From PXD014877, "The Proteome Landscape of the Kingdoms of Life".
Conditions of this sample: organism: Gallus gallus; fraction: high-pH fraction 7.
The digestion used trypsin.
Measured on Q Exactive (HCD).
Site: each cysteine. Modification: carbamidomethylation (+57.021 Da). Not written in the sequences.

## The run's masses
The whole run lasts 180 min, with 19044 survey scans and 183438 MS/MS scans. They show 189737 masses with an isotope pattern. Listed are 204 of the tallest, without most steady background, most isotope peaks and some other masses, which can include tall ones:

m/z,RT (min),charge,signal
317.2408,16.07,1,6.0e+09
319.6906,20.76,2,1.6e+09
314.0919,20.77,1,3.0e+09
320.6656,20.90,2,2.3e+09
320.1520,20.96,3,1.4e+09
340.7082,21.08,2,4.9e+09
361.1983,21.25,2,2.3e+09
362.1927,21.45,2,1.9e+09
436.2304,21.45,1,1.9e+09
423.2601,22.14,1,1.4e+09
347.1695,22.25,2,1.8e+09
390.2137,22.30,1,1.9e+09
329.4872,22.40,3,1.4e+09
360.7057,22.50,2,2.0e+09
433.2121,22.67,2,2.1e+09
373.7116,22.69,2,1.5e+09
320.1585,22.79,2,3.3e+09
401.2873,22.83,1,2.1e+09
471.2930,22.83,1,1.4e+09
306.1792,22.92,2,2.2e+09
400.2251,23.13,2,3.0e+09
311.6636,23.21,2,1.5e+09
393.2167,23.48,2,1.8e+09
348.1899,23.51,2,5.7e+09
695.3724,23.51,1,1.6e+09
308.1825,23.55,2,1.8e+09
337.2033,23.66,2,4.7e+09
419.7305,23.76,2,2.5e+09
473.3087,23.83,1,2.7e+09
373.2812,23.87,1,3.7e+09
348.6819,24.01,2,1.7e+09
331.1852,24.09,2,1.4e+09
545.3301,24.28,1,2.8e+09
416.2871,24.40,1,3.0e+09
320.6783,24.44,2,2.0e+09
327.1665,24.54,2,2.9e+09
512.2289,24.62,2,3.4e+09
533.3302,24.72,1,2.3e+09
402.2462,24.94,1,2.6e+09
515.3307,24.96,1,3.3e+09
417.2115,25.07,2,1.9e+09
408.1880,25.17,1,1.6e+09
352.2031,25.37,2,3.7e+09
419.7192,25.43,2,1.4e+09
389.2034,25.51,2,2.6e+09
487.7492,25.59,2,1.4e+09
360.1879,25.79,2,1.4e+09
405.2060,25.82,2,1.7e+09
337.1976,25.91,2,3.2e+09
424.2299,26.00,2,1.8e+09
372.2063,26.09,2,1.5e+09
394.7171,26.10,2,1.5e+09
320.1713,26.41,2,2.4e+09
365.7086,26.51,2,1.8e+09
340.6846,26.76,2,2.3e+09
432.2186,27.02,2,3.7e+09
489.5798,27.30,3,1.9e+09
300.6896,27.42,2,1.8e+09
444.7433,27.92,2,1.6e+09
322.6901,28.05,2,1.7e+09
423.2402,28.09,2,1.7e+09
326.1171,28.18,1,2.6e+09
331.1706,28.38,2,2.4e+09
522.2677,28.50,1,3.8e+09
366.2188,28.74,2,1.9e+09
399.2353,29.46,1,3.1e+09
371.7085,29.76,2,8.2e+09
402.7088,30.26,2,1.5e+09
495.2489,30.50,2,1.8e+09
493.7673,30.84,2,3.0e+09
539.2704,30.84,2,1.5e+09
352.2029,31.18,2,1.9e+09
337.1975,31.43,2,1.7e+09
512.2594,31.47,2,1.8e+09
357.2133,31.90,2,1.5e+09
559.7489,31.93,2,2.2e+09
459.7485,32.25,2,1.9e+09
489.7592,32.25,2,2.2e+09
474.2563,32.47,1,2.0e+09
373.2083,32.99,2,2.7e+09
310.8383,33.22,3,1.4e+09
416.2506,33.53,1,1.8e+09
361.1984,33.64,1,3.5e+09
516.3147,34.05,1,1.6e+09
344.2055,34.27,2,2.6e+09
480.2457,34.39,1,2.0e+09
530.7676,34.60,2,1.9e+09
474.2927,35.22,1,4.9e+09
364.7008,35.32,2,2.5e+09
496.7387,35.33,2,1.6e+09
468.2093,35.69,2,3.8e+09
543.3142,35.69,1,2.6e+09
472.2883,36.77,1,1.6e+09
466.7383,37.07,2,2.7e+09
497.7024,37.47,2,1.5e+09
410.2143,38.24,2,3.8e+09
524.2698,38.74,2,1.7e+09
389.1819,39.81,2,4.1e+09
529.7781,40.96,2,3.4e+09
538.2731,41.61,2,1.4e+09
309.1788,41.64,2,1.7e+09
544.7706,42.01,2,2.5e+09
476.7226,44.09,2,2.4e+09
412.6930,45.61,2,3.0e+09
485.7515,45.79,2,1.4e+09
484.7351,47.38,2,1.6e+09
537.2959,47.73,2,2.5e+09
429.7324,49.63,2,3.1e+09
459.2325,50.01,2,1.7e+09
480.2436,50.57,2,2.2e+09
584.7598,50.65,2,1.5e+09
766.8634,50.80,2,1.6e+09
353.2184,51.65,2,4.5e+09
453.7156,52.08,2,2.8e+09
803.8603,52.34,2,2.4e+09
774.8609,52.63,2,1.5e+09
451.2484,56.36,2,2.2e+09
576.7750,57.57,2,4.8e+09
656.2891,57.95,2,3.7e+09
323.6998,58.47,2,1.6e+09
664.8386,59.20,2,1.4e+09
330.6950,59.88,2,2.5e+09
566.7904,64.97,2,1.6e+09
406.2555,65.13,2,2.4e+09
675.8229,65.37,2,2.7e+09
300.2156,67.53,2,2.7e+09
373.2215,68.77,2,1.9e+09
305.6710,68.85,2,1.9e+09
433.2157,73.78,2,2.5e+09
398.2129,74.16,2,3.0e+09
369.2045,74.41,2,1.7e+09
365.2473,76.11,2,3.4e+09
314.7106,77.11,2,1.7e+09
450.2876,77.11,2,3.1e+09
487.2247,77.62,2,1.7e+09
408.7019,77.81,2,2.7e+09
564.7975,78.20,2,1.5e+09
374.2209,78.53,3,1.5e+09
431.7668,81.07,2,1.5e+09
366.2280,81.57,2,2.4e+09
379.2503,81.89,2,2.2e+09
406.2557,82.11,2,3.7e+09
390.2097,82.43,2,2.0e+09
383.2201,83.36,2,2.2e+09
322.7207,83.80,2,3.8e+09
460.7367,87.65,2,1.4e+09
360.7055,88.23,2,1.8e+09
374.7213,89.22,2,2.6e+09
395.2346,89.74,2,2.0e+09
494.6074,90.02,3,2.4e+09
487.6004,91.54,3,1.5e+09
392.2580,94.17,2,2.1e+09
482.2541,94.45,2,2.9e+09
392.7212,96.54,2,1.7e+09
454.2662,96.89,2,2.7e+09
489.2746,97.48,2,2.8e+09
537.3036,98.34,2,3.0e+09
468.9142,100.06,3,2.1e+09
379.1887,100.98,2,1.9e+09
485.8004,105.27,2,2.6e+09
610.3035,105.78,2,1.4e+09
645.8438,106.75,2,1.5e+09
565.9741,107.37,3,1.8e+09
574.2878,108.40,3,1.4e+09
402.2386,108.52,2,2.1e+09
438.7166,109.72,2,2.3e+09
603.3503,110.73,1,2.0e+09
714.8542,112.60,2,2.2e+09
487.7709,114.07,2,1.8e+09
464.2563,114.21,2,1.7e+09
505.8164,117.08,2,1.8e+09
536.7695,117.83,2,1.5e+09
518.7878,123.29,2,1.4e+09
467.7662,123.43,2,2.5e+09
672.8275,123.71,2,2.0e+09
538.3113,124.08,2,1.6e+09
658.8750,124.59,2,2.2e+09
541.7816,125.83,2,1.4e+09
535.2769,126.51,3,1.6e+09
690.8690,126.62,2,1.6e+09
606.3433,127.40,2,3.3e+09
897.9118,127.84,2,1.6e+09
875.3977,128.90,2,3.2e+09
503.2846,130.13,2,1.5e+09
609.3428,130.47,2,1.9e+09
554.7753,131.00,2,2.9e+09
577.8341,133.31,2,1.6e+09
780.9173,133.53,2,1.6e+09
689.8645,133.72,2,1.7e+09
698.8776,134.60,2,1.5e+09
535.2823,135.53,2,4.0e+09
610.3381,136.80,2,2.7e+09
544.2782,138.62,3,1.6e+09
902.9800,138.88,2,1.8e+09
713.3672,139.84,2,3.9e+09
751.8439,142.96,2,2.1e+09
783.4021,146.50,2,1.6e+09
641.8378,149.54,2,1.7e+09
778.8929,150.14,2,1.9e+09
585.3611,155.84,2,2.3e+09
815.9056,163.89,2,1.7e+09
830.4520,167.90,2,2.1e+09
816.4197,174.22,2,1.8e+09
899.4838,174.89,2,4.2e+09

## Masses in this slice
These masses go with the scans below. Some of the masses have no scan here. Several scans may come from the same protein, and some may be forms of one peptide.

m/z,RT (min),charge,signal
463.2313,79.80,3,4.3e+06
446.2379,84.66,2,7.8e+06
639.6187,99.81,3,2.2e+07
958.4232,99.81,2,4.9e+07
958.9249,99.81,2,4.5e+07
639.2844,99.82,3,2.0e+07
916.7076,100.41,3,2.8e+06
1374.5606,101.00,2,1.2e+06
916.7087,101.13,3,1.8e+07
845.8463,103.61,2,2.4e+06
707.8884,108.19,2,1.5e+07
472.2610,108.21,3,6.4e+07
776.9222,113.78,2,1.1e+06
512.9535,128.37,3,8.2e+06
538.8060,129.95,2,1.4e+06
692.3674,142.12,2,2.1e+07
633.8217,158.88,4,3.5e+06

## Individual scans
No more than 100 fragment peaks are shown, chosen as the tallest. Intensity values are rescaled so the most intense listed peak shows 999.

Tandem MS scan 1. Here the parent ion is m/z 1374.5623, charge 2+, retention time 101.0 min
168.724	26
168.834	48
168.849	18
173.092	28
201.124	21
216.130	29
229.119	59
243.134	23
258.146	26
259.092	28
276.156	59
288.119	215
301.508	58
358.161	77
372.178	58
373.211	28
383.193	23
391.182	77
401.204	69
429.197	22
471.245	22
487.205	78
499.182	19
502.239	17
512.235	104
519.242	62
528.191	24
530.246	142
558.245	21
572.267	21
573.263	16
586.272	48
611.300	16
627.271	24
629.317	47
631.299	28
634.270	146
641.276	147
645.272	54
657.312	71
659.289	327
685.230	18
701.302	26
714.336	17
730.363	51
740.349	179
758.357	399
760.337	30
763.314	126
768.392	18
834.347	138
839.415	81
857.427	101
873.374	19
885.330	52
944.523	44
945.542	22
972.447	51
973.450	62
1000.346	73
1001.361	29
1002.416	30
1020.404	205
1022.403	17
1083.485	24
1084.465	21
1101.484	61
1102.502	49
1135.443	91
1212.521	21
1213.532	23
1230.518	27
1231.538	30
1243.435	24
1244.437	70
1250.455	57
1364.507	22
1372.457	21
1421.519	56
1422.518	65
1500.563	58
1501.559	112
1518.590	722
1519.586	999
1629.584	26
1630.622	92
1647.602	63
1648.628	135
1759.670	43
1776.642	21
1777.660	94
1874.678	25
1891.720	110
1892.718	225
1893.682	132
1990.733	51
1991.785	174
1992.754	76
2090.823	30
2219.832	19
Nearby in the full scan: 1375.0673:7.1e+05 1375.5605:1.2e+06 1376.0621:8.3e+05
Labelled peaks: {"y2": 276.156, "y3": 391.182, "y4": 519.242, "y5": 634.270, "y6": 763.314, "y7": 834.347, "y9": 1020.404, "y10": 1135.443, "y11": 1250.455, "y12": 1364.507, "y13": 1421.519, "y14": 1518.590, "y15": 1647.602, "y16": 1776.642, "y17": 1891.720, "y18": 1990.733, "b2": 173.092, "b3": 288.119, "b4": 401.204, "b5": 530.246, "b6": 659.289, "b7": 758.357, "b8": 857.427, "b9": 972.447, "b10": 1101.484, "b11": 1230.518, "y2-H2O": 258.146, "y9-H2O": 1002.416, "y14-H2O": 1500.563, "y14-NH3": 1501.559, "y15-NH3": 1630.622, "y16-NH3": 1759.670, "y17-NH3": 1874.678, "b4-H2O": 383.193, "b5-H2O": 512.235, "b6-H2O": 641.276, "b7-H2O": 740.349, "b8-H2O": 839.415, "b10-H2O": 1083.485, "b11-H2O": 1212.521, "a4": 373.211, "a7": 730.363, "int. DL-CO": 201.124, "int. DL": 229.119, "int. LE": 243.134, "int. EE": 259.092, "int. DLE": 358.161, "int. LEE": 372.178, "int. ADLE": 429.197, "int. LEEV": 471.245, "int. DLEE": 487.205, "int. PGNDD": 499.182, "b9 M+1": 973.450, "b11-H2O M+1": 1213.532, "y13 M+1": 1422.518, "y14 M+1": 1519.586, "y17 M+1": 1892.718}
Sequence: TADLEEVVDEEPGNDDGEAEDQDEK
Probability correct: 99%

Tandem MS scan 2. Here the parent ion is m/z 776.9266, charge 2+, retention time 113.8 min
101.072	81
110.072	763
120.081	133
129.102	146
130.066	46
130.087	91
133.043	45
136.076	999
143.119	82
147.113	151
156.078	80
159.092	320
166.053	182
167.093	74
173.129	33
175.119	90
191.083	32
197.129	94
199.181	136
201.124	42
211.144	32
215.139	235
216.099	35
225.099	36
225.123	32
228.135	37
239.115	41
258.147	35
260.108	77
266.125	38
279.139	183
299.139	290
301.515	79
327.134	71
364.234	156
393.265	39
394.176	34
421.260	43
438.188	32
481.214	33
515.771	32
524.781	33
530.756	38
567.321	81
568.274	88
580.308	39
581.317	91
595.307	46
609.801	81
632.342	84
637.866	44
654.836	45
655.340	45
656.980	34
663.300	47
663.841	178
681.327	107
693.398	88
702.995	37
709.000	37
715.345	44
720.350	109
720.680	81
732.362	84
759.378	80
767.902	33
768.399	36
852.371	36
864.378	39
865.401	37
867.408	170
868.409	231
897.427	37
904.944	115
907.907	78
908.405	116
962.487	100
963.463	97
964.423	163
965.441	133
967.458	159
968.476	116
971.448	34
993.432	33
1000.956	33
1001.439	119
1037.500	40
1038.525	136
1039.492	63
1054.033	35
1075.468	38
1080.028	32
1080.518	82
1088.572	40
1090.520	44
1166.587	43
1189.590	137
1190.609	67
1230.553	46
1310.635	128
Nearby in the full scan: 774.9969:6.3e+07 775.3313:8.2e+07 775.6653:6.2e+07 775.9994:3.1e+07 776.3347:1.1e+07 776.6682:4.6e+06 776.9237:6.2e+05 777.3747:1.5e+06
Labelled peaks: {"y1": 166.053, "y2": 279.139, "y6": 732.362, "y9": 1088.572, "y10": 1189.590, "y10++": 595.307, "y11++": 663.841, "b3": 364.234, "b5": 580.308, "b6": 693.398, "b10++": 581.317, "b11++": 637.866, "y2-CH4SO": 215.139, "y6-NH3": 715.345, "y11-H2O++": 654.836, "a2": 199.181, "p-NH3++": 768.399, "imm(H)": 110.072, "y11-H2O++ M+1": 655.340}
Sequence: IIHTDIKPENILM[Oxidation]
Probability correct: 99%

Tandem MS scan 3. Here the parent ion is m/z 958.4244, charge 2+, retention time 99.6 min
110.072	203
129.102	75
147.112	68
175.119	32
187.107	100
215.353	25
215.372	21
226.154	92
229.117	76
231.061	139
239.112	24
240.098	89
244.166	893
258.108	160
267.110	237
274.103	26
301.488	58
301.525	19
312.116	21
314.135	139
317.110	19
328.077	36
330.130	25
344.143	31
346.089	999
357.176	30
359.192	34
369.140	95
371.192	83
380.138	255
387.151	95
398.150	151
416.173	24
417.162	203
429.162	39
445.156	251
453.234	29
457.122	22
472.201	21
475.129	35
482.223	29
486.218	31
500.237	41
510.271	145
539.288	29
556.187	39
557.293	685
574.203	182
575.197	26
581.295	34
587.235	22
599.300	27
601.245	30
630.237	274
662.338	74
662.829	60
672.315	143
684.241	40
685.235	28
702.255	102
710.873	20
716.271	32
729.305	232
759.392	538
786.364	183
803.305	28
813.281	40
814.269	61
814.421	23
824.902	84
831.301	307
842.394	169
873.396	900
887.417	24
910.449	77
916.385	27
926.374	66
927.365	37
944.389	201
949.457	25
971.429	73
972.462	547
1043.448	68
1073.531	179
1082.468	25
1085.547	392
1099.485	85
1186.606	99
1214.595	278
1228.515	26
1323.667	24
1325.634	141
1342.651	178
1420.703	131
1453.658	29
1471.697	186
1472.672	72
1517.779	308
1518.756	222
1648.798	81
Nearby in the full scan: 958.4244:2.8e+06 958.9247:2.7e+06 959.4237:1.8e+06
Labelled peaks: {"y1": 147.112, "y2": 244.166, "y3": 359.192, "y5": 557.293, "y6": 672.315, "y7": 786.364, "y8": 873.396, "y9": 972.462, "y10": 1085.547, "y11": 1214.595, "y12": 1342.651, "y13": 1471.697, "b2": 231.061, "b3": 346.089, "b4": 445.156, "b5": 574.203, "b6": 702.255, "b7": 831.301, "b8": 944.389, "b9": 1043.448, "y1-H2O": 129.102, "y2-H2O": 226.154, "y5-H2O": 539.288, "y12-NH3": 1325.634, "y12-H2O++": 662.829, "b3-H2O": 328.077, "b5-H2O": 556.187, "b6-H2O": 684.241, "b6-NH3": 685.235, "b7-H2O": 813.281, "b7-NH3": 814.269, "b8-H2O": 926.374, "b8-NH3": 927.365, "a4": 417.162, "a7": 803.305, "a8": 916.385, "int. VS": 187.107, "int. VE": 229.117, "int. EQ-H2O": 240.098, "int. EQ": 258.108, "int. DPT": 314.135, "int. SND": 317.110, "int. DDV": 330.130, "int. DVE": 344.143, "int. VEQ": 357.176, "int. EQE-H2O": 369.140, "int. QEL": 371.192, "int. EQE": 387.151, "int. DPTD": 429.162, "int. DVEQ": 472.201, "int. VEQE": 486.218, "int. EQEL": 500.237}
Sequence: DDDVEQELVSNDPTDPK
Probability correct: 99%
Another precursor seems to contribute: HEMPPHIYAITDTAYR/2 at m/z 957.96, with y1 175.119, b2 267.110, b3 398.150, y4 510.271, b7 842.394, y9 1073.531, y10 1186.606, y11 1323.667, y13 1517.779

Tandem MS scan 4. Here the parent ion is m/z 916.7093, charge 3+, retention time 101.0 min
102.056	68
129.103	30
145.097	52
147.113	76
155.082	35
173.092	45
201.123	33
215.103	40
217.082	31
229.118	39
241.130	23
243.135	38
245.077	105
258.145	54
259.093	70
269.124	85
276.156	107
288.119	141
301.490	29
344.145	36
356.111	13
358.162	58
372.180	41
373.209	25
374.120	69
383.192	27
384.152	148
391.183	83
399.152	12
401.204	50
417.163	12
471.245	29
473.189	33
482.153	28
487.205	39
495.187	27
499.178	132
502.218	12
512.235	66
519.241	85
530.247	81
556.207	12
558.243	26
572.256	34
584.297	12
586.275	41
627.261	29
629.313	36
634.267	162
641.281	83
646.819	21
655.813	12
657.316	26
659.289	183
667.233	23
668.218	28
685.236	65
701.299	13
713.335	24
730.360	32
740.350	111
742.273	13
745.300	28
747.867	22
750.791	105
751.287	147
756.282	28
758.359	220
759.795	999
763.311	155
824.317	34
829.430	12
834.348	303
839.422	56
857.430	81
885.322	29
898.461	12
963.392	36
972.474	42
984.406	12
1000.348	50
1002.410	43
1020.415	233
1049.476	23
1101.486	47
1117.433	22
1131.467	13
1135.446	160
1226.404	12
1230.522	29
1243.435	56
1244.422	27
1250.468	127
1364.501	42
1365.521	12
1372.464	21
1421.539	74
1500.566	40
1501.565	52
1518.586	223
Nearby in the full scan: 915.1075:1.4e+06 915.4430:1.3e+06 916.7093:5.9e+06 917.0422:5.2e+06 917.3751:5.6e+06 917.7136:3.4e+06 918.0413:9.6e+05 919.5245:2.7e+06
The same neutral mass as scan 1, in a different charge state and at about the same time. The peaks in common include scan 1's y6, y7, y9, y10, y11, y12, y13 and y14.
Labelled peaks: {"y1": 147.113, "y2": 276.156, "y3": 391.183, "y4": 519.241, "y5": 634.267, "y6": 763.311, "y7": 834.348, "y8": 963.392, "y9": 1020.415, "y10": 1135.446, "y11": 1250.468, "y12": 1364.501, "y13": 1421.539, "y14": 1518.586, "y14++": 759.795, "y15++": 824.317, "b2": 173.092, "b3": 288.119, "b4": 401.204, "b5": 530.247, "b6": 659.289, "b7": 758.359, "b8": 857.430, "b10": 1101.486, "y1-H2O": 129.103, "y2-H2O": 258.145, "y4-NH3": 502.218, "y6-H2O": 745.300, "y8-H2O++": 473.189, "y9-H2O": 1002.410, "y10-H2O": 1117.433, "y14-H2O": 1500.566, "y14-NH3": 1501.565, "y14-H2O++": 750.791, "y14-NH3++": 751.287, "b2-H2O": 155.082, "b4-H2O": 383.192, "b5-H2O": 512.235, "b6-H2O": 641.281, "b7-H2O": 740.350, "b8-H2O": 839.422, "a2": 145.097, "a4": 373.209, "a7": 730.360, "a8": 829.430, "int. DL-CO": 201.123, "int. VD": 215.103, "int. DE-CO": 217.082, "int. DL": 229.118, "int. LE": 243.135, "int. DE": 245.077, "int. EE": 259.093, "int. PGN": 269.124, "int. VDE": 344.145, "int. DEE-H2O": 356.111, "int. DLE": 358.162, "int. LEE": 372.180, "int. DEE": 374.120, "int. PGND": 384.152, "int. LEEV": 471.245, "int. DLEE": 487.205, "int. PGNDD": 499.178, "imm(E)": 102.056}
Sequence: TADLEEVVDEEPGNDDGEAEDQDEK
Probability correct: 99%

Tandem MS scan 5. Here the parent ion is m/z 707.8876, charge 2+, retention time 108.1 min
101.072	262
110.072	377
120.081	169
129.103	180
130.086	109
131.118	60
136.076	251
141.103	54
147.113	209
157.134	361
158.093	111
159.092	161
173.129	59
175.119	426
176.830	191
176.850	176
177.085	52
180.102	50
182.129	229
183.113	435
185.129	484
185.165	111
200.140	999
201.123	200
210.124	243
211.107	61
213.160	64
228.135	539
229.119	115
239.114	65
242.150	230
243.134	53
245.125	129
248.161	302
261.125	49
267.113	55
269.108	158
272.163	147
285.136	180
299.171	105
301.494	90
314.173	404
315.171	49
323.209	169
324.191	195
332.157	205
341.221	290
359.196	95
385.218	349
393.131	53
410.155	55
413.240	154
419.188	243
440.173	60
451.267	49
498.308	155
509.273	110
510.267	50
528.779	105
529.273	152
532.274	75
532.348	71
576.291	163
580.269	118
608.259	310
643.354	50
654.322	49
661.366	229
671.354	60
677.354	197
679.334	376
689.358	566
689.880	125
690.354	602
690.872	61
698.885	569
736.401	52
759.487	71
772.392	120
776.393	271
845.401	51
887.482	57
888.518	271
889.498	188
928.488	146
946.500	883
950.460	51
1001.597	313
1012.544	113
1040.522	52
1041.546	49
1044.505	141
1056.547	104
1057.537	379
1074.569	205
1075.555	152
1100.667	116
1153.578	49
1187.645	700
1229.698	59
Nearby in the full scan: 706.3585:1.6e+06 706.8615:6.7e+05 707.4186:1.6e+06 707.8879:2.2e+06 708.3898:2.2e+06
Labelled peaks: {"y1": 147.113, "y2": 248.161, "y3": 385.218, "y4": 498.308, "y5": 661.366, "y6": 776.393, "y8": 946.500, "y9": 1074.569, "y10": 1187.645, "b2": 228.135, "b3": 341.221, "y1-H2O": 129.103, "y1-NH3": 130.086, "y5-H2O": 643.354, "y8-H2O": 928.488, "y9-H2O": 1056.547, "y9-NH3": 1057.537, "y9-H2O++": 528.779, "y9-NH3++": 529.273, "b2-H2O": 210.124, "b2-NH3": 211.107, "b3-H2O": 323.209, "b3-NH3": 324.191, "b4-H2O": 451.267, "b5-NH3": 509.273, "b7-H2O": 736.401, "b9-H2O": 1012.544, "a1": 101.072, "a2": 200.140, "p-H2O++": 698.885, "int. VL-CO": 185.165, "int. LD-CO": 201.123, "int. VL": 213.160, "int. LD": 229.119, "int. HT": 239.114, "int. LQ": 242.150, "int. LQG": 299.171, "imm(H)": 110.072, "imm(Y)": 136.076}
Sequence: QVLQGLDYLHTK
Probability correct: 99%

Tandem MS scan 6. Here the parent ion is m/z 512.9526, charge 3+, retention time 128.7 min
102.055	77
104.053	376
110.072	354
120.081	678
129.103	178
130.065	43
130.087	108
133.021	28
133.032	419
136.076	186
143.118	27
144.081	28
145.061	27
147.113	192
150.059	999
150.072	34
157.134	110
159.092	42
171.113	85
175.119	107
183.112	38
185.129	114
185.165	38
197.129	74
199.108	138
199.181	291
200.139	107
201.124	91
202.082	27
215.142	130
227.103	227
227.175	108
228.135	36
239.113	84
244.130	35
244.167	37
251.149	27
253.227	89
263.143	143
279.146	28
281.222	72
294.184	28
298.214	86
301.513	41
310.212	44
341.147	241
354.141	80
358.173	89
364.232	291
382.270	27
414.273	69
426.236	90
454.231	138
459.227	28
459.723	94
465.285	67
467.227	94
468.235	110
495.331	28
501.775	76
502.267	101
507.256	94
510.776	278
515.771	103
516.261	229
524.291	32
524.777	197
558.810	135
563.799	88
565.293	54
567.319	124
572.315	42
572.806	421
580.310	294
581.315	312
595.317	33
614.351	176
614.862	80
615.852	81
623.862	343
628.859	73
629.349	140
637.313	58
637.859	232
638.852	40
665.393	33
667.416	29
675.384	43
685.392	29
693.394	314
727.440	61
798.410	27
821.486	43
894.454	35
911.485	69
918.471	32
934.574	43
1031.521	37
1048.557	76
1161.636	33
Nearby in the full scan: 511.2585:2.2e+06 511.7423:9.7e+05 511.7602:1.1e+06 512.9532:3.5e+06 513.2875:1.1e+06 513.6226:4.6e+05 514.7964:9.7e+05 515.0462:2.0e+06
Compared with scan 2, this peptide measures about 16.00 Da lighter. The peaks in common include that scan's b3, b5, b6, b10++ and b11++. Shifted by that mass: scan 2's y2 to 263.143.
Labelled peaks: {"y1": 150.059, "y2": 263.143, "b2": 227.175, "b3": 364.232, "b4": 465.285, "b5": 580.310, "b6": 693.394, "b7": 821.486, "b9++": 524.291, "b10": 1161.636, "b10++": 581.315, "b11++": 637.859, "b6-H2O": 675.384, "b10-H2O++": 572.315, "b10-NH3++": 572.806, "b11-H2O++": 628.859, "b11-NH3++": 629.349, "b12-H2O++": 685.392, "a2": 199.181, "int. PEN": 341.147, "int. HTD": 354.141, "int. PENI": 454.231, "int. IHTD": 467.227, "int. PENIL": 567.319, "imm(E)": 102.055, "imm(M)": 104.053, "imm(H)": 110.072}
Sequence: IIHTDIKPENILM
Probability correct: 99%

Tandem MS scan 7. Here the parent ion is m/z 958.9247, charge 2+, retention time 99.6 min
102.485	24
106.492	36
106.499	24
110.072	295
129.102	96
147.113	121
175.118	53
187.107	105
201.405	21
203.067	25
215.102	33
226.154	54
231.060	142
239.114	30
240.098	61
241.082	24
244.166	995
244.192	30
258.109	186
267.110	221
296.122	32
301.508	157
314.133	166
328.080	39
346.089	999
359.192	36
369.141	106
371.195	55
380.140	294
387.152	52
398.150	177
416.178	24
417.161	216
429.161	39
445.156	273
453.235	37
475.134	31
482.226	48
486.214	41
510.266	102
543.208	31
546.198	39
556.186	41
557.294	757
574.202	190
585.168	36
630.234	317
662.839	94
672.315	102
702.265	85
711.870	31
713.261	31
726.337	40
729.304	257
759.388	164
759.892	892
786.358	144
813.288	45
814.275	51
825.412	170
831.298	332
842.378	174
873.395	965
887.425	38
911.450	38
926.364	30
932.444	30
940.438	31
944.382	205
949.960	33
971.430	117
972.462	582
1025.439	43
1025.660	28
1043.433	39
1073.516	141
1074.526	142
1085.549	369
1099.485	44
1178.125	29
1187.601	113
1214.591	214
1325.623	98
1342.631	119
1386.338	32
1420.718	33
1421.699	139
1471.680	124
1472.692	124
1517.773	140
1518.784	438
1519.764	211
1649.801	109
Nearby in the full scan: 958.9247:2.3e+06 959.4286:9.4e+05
Labelled peaks: {"y1": 147.113, "y2": 244.166, "y3": 359.192, "y5": 557.294, "y6": 672.315, "y7": 786.358, "y8": 873.395, "y9": 972.462, "y10": 1085.549, "y11": 1214.591, "y12": 1342.631, "y13": 1471.680, "b2": 231.060, "b3": 346.089, "b4": 445.156, "b5": 574.202, "b6": 702.265, "b7": 831.298, "b8": 944.382, "b9": 1043.433, "y1-H2O": 129.102, "y2-H2O": 226.154, "y12-NH3": 1325.623, "b3-H2O": 328.080, "b5-H2O": 556.186, "b7-H2O": 813.288, "b7-NH3": 814.275, "b8-H2O": 926.364, "b9-H2O": 1025.439, "a2": 203.067, "a4": 417.161, "int. VS": 187.107, "int. DV": 215.102, "int. EQ-H2O": 240.098, "int. EQ": 258.109, "int. DPT-H2O": 296.122, "int. DPT": 314.133, "int. EQE-H2O": 369.141, "int. QEL": 371.195, "int. EQE": 387.152, "int. VSND": 416.178, "int. DPTD": 429.161, "y13 M+1": 1472.692}
Sequence: DDDVEQELVSNDPTDPK selected as M+1
Probability correct: 99%

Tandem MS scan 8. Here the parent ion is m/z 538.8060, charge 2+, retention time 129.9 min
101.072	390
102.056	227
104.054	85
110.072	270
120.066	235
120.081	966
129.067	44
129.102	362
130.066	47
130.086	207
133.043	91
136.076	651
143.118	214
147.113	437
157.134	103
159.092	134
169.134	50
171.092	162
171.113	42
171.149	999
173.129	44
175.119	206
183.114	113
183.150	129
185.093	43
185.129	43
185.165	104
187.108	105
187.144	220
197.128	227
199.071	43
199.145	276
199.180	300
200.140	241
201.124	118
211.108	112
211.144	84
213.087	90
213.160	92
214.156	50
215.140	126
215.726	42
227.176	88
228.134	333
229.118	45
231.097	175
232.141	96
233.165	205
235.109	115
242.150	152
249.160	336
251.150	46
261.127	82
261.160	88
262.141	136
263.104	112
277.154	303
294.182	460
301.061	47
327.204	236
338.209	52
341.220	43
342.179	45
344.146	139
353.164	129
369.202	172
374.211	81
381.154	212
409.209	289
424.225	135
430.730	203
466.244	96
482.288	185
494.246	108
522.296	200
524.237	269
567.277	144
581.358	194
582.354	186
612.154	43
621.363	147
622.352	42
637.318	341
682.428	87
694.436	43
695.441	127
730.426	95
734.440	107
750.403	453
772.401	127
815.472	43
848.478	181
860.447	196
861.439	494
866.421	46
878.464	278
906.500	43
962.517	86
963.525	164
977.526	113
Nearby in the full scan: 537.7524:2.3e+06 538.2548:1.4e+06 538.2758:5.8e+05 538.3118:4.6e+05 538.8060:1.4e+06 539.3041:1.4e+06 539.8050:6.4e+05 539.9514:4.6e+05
Labelled peaks: {"y1": 147.113, "y2": 294.182, "y3": 409.209, "y4": 524.237, "y5": 637.318, "y6": 750.403, "y7": 878.464, "y8": 977.526, "b2": 199.145, "b3": 327.204, "y1-H2O": 129.102, "y1-NH3": 130.086, "y2-NH3": 277.154, "y7-H2O": 860.447, "y7-NH3": 861.439, "y7-H2O++": 430.730, "a2": 171.149, "int. VQL": 341.220, "int. LDD": 344.146, "imm(Q)": 101.072, "imm(F)": 120.081}
Sequence: VVQLLDDFK
Probability correct: 45%
Could also be: VVQLIDDFK, probability 45%
I/L variants: identical fragment masses.

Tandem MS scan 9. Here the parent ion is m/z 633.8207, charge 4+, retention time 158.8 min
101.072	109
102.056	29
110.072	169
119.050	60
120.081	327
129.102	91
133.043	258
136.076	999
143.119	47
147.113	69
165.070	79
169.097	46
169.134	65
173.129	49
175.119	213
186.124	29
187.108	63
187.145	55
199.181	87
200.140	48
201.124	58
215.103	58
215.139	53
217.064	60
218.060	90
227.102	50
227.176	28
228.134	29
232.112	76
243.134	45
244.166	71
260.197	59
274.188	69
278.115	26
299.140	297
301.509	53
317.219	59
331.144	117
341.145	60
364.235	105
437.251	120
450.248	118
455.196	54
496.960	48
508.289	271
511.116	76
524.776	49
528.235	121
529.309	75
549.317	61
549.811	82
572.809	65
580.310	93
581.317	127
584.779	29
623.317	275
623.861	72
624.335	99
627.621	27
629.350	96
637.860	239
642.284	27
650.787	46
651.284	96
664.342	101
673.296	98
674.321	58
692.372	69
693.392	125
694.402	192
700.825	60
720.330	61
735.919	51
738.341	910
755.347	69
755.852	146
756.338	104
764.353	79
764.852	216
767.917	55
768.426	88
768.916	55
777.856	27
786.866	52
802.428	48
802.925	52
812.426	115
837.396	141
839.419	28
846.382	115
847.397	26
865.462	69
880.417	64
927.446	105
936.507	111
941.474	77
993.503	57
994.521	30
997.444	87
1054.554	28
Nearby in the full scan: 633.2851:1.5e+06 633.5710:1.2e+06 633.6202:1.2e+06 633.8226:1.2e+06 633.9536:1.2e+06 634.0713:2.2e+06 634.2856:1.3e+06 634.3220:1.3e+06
Labelled peaks: {"y1": 175.119, "y2": 274.188, "y3": 437.251, "y4": 508.289, "y5": 623.317, "y6": 738.341, "y8": 997.444, "b2": 227.176, "b3": 364.235, "b5": 580.310, "b6": 693.392, "b10++": 581.317, "b11++": 637.860, "b12++": 694.402, "b13++": 767.917, "y6-H2O": 720.330, "b10-NH3++": 572.809, "b11-NH3++": 629.350, "b14-NH3++": 839.419, "a2": 199.181, "int. VD-CO": 187.108, "int. NI-CO": 200.140, "int. VD": 215.103, "int. PE": 227.102, "int. NI": 228.134, "int. PEN": 341.145, "imm(E)": 102.056, "imm(H)": 110.072, "imm(C(cam))": 133.043, "imm(Y)": 136.076}
Sequence: IIHTDIKPENILM[Oxidation]CVDDAYVR selected as M+1
Probability correct: 99%

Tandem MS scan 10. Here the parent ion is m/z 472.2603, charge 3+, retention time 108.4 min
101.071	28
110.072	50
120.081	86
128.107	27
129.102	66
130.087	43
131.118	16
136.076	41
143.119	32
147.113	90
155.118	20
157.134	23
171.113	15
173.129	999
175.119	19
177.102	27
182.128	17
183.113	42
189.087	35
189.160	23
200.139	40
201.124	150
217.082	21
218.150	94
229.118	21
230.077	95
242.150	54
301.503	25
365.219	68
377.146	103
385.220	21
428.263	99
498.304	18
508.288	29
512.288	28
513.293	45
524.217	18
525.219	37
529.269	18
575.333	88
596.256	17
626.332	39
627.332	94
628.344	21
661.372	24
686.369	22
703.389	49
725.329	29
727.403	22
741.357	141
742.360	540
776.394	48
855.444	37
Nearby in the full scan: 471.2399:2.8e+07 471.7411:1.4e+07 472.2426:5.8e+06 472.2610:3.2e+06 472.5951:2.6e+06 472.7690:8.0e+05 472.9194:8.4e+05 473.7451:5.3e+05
Same neutral mass as scan 5, in a different charge state and at about the same time. Shared peaks include that scan's y1, y3, y4, y5 and y6.
Labelled peaks: {"y1": 147.113, "y3": 385.220, "y4": 498.304, "y5": 661.372, "y6": 776.394, "y1-H2O": 129.102, "y1-NH3": 130.087, "y9-NH3++": 529.269, "b5-H2O": 508.288, "a1": 101.071, "a2": 200.139, "imm(H)": 110.072, "imm(Y)": 136.076}
Sequence: QVLQGLDYLHTK
Probability correct: 90%

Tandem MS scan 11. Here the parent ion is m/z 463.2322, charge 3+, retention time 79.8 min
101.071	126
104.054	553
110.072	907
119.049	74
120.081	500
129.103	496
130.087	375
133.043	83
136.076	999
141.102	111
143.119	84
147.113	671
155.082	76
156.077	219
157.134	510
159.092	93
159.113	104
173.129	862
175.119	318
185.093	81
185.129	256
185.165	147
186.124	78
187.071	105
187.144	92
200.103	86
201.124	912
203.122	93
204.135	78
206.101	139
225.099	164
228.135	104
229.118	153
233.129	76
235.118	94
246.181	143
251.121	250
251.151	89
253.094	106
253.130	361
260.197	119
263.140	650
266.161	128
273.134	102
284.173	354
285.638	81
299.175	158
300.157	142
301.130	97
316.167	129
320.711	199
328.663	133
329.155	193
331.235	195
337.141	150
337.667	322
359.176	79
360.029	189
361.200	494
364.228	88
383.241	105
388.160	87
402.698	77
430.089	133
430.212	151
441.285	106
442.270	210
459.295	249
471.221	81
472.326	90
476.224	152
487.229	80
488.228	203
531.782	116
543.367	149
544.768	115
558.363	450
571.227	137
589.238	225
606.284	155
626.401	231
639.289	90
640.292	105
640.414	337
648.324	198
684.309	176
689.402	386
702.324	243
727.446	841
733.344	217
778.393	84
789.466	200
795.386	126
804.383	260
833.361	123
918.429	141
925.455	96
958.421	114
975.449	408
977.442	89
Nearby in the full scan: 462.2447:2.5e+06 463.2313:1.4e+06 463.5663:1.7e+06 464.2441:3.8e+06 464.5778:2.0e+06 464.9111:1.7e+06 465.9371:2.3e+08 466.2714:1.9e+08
Labelled peaks: {"y1": 147.113, "y2": 284.173, "y3": 383.241, "y5": 733.344, "y6": 804.383, "y6++": 402.698, "y7": 918.429, "y8": 975.449, "y8++": 488.228, "y9++": 544.768, "b2": 185.129, "b3": 300.157, "y1-H2O": 129.103, "y1-NH3": 130.087, "y2-H2O": 266.161, "y8-NH3": 958.421, "a2": 157.134, "imm(H)": 110.072, "imm(C(cam))": 133.043, "imm(W)": 159.092}
Sequence: IADLGNACW[Trp->Kynurenin]VHK
Probability correct: 90%

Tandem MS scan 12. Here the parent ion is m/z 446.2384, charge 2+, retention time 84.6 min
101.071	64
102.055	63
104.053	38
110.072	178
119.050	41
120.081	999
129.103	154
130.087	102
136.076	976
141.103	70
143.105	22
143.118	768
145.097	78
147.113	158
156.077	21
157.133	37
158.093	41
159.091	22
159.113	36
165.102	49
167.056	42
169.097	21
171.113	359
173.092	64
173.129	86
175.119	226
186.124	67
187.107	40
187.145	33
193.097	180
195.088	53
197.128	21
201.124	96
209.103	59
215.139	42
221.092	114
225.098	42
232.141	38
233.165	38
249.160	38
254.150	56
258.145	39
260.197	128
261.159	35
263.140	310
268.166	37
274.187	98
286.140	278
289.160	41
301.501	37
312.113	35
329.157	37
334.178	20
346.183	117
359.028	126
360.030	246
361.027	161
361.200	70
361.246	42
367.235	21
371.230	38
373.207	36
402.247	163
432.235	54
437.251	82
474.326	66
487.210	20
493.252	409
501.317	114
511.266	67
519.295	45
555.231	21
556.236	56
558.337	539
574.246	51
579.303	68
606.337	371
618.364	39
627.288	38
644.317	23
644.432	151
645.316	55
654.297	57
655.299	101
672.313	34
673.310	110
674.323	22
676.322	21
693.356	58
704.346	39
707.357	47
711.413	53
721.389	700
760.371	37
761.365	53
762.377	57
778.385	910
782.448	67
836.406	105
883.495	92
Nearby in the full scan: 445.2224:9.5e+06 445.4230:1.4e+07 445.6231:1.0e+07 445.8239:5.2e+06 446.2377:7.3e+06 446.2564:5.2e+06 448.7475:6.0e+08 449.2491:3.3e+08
Labelled peaks: {"y1": 175.119, "y2": 232.141, "y3": 346.183, "y4": 493.252, "y5": 606.337, "y7": 778.385, "b2": 171.113, "b3": 286.140, "y1-NH3": 158.093, "y3-NH3": 329.157, "y7-H2O": 760.371, "y7-NH3": 761.365, "a2": 143.118, "a3": 258.145, "imm(F)": 120.081}
Sequence: IGDLFNGR
Probability correct: 98%

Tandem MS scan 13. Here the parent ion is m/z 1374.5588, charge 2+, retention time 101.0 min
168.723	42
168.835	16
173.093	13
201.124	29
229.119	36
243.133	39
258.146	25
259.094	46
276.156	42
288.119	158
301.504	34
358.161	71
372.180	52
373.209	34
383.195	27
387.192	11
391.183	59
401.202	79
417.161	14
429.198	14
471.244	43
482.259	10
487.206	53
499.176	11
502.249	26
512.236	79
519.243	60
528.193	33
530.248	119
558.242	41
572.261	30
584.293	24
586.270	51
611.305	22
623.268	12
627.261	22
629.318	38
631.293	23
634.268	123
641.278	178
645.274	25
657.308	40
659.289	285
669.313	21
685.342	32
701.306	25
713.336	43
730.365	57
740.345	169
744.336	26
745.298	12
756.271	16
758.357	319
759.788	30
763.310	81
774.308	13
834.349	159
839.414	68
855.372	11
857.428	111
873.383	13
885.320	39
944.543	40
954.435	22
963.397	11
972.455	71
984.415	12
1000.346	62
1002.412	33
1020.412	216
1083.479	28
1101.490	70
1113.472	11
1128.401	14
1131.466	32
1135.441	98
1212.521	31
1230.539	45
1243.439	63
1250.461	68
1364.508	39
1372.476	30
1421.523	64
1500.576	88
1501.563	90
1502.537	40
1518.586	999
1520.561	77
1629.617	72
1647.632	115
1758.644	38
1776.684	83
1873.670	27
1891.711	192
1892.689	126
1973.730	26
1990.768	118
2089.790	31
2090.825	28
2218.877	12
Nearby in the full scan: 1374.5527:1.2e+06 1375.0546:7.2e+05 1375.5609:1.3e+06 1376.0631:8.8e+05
Same neutral mass as scan 4, in a different charge state and at about the same time. Shared peaks include scan 4's y8, y9, y10, y11, y12, y13, y14 and y14++.
Labelled peaks: {"y2": 276.156, "y3": 391.183, "y4": 519.243, "y5": 634.268, "y6": 763.310, "y7": 834.349, "y8": 963.397, "y9": 1020.412, "y10": 1135.441, "y11": 1250.461, "y12": 1364.508, "y13": 1421.523, "y14": 1518.586, "y14++": 759.788, "y15": 1647.632, "y16": 1776.684, "y17": 1891.711, "y18": 1990.768, "y20": 2218.877, "b2": 173.093, "b3": 288.119, "b4": 401.202, "b5": 530.248, "b6": 659.289, "b7": 758.357, "b8": 857.428, "b9": 972.455, "b10": 1101.490, "b11": 1230.539, "y2-H2O": 258.146, "y6-H2O": 745.298, "y9-H2O": 1002.412, "y14-H2O": 1500.576, "y14-NH3": 1501.563, "y15-H2O": 1629.617, "y16-H2O": 1758.644, "y17-H2O": 1873.670, "y18-NH3": 1973.730, "b4-H2O": 383.195, "b5-H2O": 512.236, "b6-H2O": 641.278, "b7-H2O": 740.345, "b8-H2O": 839.414, "b9-H2O": 954.435, "b10-H2O": 1083.479, "b11-H2O": 1212.521, "a4": 373.209, "a5": 502.249, "a6": 631.293, "a7": 730.365, "int. DL-CO": 201.124, "int. DL": 229.119, "int. LE": 243.133, "int. EE": 259.094, "int. DLE": 358.161, "int. LEE": 372.180, "int. ADLE": 429.198, "int. LEEV": 471.244, "int. DLEE": 487.206, "int. PGNDD": 499.176}
Sequence: TADLEEVVDEEPGNDDGEAEDQDEK
Probability correct: 99%

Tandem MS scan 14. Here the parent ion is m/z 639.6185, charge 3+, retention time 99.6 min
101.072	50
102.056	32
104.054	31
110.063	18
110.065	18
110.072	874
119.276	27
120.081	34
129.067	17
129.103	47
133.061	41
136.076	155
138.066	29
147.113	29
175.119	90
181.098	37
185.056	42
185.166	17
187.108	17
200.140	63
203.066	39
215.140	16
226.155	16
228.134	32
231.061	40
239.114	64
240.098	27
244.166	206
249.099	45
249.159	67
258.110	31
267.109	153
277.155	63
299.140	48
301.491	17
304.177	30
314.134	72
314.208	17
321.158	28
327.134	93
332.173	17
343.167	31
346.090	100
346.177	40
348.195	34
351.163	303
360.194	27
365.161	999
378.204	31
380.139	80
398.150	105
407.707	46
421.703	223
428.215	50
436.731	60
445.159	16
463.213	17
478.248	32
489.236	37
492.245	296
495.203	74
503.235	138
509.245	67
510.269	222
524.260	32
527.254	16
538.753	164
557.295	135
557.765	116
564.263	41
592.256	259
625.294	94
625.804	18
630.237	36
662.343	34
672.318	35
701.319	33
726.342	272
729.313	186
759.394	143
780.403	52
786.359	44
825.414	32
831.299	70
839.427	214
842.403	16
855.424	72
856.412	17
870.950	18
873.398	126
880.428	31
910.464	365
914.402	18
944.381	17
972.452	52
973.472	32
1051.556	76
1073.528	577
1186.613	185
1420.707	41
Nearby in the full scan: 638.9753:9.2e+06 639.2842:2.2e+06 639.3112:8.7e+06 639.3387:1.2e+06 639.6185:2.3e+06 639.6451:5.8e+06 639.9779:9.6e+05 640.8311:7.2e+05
Labelled peaks: {"y1": 147.113, "y2": 244.166, "y5": 557.295, "y6": 672.318, "y7": 786.359, "y8": 873.398, "y9": 972.452, "y14+++": 524.260, "b2": 231.061, "b3": 346.090, "b4": 445.159, "b7": 831.299, "b8": 944.381, "y1-H2O": 129.103, "y2-H2O": 226.155, "a2": 203.066, "imm(Q)": 101.072, "imm(E)": 102.056}
Sequence: DDDVEQELVSNDPTDPK selected as M+1
Probability correct: 90%

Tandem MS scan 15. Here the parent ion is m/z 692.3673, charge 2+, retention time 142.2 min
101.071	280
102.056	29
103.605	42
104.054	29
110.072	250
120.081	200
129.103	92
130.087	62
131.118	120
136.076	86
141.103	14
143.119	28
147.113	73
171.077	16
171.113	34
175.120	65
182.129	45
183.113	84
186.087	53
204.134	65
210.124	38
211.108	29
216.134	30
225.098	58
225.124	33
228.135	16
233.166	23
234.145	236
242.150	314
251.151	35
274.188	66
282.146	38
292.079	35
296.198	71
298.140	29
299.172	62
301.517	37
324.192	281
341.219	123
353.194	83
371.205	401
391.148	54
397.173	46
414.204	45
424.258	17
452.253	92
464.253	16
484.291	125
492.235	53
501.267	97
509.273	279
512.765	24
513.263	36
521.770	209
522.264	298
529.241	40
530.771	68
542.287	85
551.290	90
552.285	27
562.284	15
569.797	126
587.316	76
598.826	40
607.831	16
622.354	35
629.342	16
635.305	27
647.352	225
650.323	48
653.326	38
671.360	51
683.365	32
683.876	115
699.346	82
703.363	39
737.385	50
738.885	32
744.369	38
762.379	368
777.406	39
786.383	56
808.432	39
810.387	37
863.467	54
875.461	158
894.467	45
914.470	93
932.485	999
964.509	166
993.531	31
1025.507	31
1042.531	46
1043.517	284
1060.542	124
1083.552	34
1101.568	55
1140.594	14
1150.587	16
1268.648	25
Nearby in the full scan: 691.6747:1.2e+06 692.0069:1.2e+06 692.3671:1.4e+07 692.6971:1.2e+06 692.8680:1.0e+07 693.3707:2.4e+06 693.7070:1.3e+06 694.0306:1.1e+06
Labelled peaks: {"y1": 147.113, "y2": 234.145, "y3": 371.205, "y4": 484.291, "y5": 647.352, "y6": 762.379, "y7": 875.461, "y8": 932.485, "y9": 1060.542, "y9++": 530.771, "y10++": 587.316, "b2": 211.108, "b3": 324.192, "b4": 452.253, "b5": 509.273, "b6": 622.354, "b7": 737.385, "b10": 1150.587, "y1-H2O": 129.103, "y1-NH3": 130.087, "y2-H2O": 216.134, "y3-H2O": 353.194, "y5-H2O": 629.342, "y6-H2O": 744.369, "y8-H2O": 914.470, "y9-H2O": 1042.531, "y9-NH3": 1043.517, "y9-H2O++": 521.770, "y9-NH3++": 522.264, "a2": 183.113, "a3": 296.198, "a4": 424.258, "p-H2O++": 683.365, "int. GL-CO": 143.119, "int. GL": 171.113, "int. QG": 186.087, "int. HS": 225.098, "int. LQ": 242.150, "int. LH": 251.151, "int. LQG": 299.172, "int. VLQ": 341.219, "int. DYLH": 529.241, "imm(Q)": 101.071, "imm(H)": 110.072, "imm(Y)": 136.076}
Sequence: [Gln->pyro-Glu]-QVLQGLDYLHSK
Probability correct: 99%

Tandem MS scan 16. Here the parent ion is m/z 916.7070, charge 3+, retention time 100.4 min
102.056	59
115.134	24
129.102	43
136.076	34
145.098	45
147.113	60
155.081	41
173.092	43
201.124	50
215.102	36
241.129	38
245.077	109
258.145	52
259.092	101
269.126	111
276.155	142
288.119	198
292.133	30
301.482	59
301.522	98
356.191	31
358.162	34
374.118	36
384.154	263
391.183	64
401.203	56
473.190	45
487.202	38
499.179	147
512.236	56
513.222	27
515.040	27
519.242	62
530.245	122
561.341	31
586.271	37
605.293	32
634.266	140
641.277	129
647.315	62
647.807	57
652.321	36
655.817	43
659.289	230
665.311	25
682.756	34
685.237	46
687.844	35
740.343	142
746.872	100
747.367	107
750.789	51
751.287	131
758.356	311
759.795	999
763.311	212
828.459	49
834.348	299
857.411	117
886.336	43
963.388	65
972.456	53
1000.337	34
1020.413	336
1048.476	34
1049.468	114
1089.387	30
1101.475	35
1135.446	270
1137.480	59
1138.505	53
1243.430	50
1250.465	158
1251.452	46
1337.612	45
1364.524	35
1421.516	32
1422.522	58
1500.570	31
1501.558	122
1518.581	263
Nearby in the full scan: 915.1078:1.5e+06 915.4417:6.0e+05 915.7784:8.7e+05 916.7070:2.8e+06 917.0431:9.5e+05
Same neutral mass as scan 13, at another charge. Recurring here: scan 13's y8, y9, y10, y11, y12, y13, y14 and y14++.
Labelled peaks: {"y1": 147.113, "y2": 276.155, "y3": 391.183, "y4": 519.242, "y5": 634.266, "y6": 763.311, "y7": 834.348, "y8": 963.388, "y9": 1020.413, "y10": 1135.446, "y11": 1250.465, "y12": 1364.524, "y12++": 682.756, "y13": 1421.516, "y14": 1518.581, "y14++": 759.795, "b2": 173.092, "b3": 288.119, "b4": 401.203, "b5": 530.245, "b6": 659.289, "b7": 758.356, "b9": 972.456, "y1-H2O": 129.102, "y2-H2O": 258.145, "y8-H2O++": 473.190, "y14-H2O": 1500.570, "y14-NH3": 1501.558, "y14-H2O++": 750.789, "y14-NH3++": 751.287, "b2-H2O": 155.081, "b5-H2O": 512.236, "b6-H2O": 641.277, "b7-H2O": 740.343, "a2": 145.098, "int. VD": 215.102, "int. DE": 245.077, "int. EE": 259.092, "int. PGN": 269.126, "int. DLE": 358.162, "int. DEE": 374.118, "int. PGND": 384.154, "int. DLEE": 487.202, "int. PGNDD": 499.179, "imm(E)": 102.056}
Sequence: TADLEEVVDEEPGNDDGEAEDQDEK
Probability correct: 99%

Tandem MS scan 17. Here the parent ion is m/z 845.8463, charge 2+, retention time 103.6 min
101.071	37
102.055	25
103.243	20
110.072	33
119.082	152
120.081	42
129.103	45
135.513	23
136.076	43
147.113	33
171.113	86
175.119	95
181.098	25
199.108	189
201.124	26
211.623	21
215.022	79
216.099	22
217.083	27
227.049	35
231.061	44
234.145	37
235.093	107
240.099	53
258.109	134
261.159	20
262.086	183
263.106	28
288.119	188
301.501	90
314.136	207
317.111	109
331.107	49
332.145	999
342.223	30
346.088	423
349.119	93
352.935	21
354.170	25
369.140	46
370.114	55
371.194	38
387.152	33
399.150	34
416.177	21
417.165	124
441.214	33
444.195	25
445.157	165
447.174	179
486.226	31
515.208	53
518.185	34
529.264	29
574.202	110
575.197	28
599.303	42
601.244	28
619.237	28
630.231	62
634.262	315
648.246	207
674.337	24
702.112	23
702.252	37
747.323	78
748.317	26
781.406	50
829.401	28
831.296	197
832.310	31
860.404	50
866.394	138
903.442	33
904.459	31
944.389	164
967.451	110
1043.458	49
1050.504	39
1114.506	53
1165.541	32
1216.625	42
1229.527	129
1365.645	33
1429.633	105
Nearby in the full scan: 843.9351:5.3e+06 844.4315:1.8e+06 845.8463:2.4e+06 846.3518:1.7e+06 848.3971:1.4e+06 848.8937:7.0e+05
Compared with scan 3, the neutral mass is about 225.16 Da lighter. The peaks in common include scan 3's b2, b3, b4, b5, b6, b7, b8 and b9. Moved by the same mass: scan 3's y5 to 332.145 (y3 here), y8 to 648.246 (y6 here), y9 to 747.323 (y7 here), y10 to 860.404 (y8 here).
Labelled peaks: {"y2": 235.093, "y3": 332.145, "y4": 447.174, "y6": 648.246, "y7": 747.323, "y8": 860.404, "b2": 231.061, "b3": 346.088, "b4": 445.157, "b5": 574.202, "b6": 702.252, "b7": 831.296, "b8": 944.389, "b9": 1043.458, "y2-H2O": 217.083, "y3-H2O": 314.136, "y6-H2O": 630.231, "y11-NH3": 1229.527, "a4": 417.165, "int. PT-CO": 171.113, "int. PT-H2O": 181.098, "int. PT": 199.108, "int. EQ-H2O": 240.099, "int. EQ": 258.109, "int. SND": 317.111, "int. EQE-H2O": 369.140, "int. QEL": 371.194, "int. EQE": 387.152, "int. VSND": 416.177, "imm(Q)": 101.071, "imm(E)": 102.055}
Sequence: DDDVEQELVSNDPTD
Probability correct: 99%

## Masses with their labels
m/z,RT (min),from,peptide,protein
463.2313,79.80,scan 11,IADLGNACW[Trp->Kynurenin]VHK,SRPK2 (or a close relative)
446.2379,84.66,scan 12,IGDLFNGR,SRPK2 (or a close relative)
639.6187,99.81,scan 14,DDDVEQELVSNDPTDPK selected as M+1,SRPK2
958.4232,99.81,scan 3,DDDVEQELVSNDPTDPK,SRPK2
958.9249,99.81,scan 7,DDDVEQELVSNDPTDPK selected as M+1,SRPK2
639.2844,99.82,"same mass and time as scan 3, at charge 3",DDDVEQELVSNDPTDPK,SRPK2
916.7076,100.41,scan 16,TADLEEVVDEEPGNDDGEAEDQDEK,SRPK2
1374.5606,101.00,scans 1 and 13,TADLEEVVDEEPGNDDGEAEDQDEK,SRPK2
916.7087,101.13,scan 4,TADLEEVVDEEPGNDDGEAEDQDEK,SRPK2
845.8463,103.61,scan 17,DDDVEQELVSNDPTD,SRPK2
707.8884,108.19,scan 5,QVLQGLDYLHTK,a variant or close relative of SRPK2
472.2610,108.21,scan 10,QVLQGLDYLHTK,a variant or close relative of SRPK2
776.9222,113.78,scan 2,IIHTDIKPENILM[Oxidation],SRPK2
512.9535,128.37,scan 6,IIHTDIKPENILM,SRPK2
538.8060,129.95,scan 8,VVQLLDDFK (I or L uncertain),SRPK2 (or a close relative)
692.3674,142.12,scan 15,[Gln->pyro-Glu]-QVLQGLDYLHSK,SRPK2
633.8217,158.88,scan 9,IIHTDIKPENILM[Oxidation]CVDDAYVR selected as M+1,SRPK2

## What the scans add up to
- Scans 1, 2, 3, 4, 5, 6, 7, 8, 9, 10, 11, 12, 13, 14, 15, 16 and 17: 10 peptides of SRSF protein kinase 2 (SRPK2, A0A8V0Y823) or of its close relatives.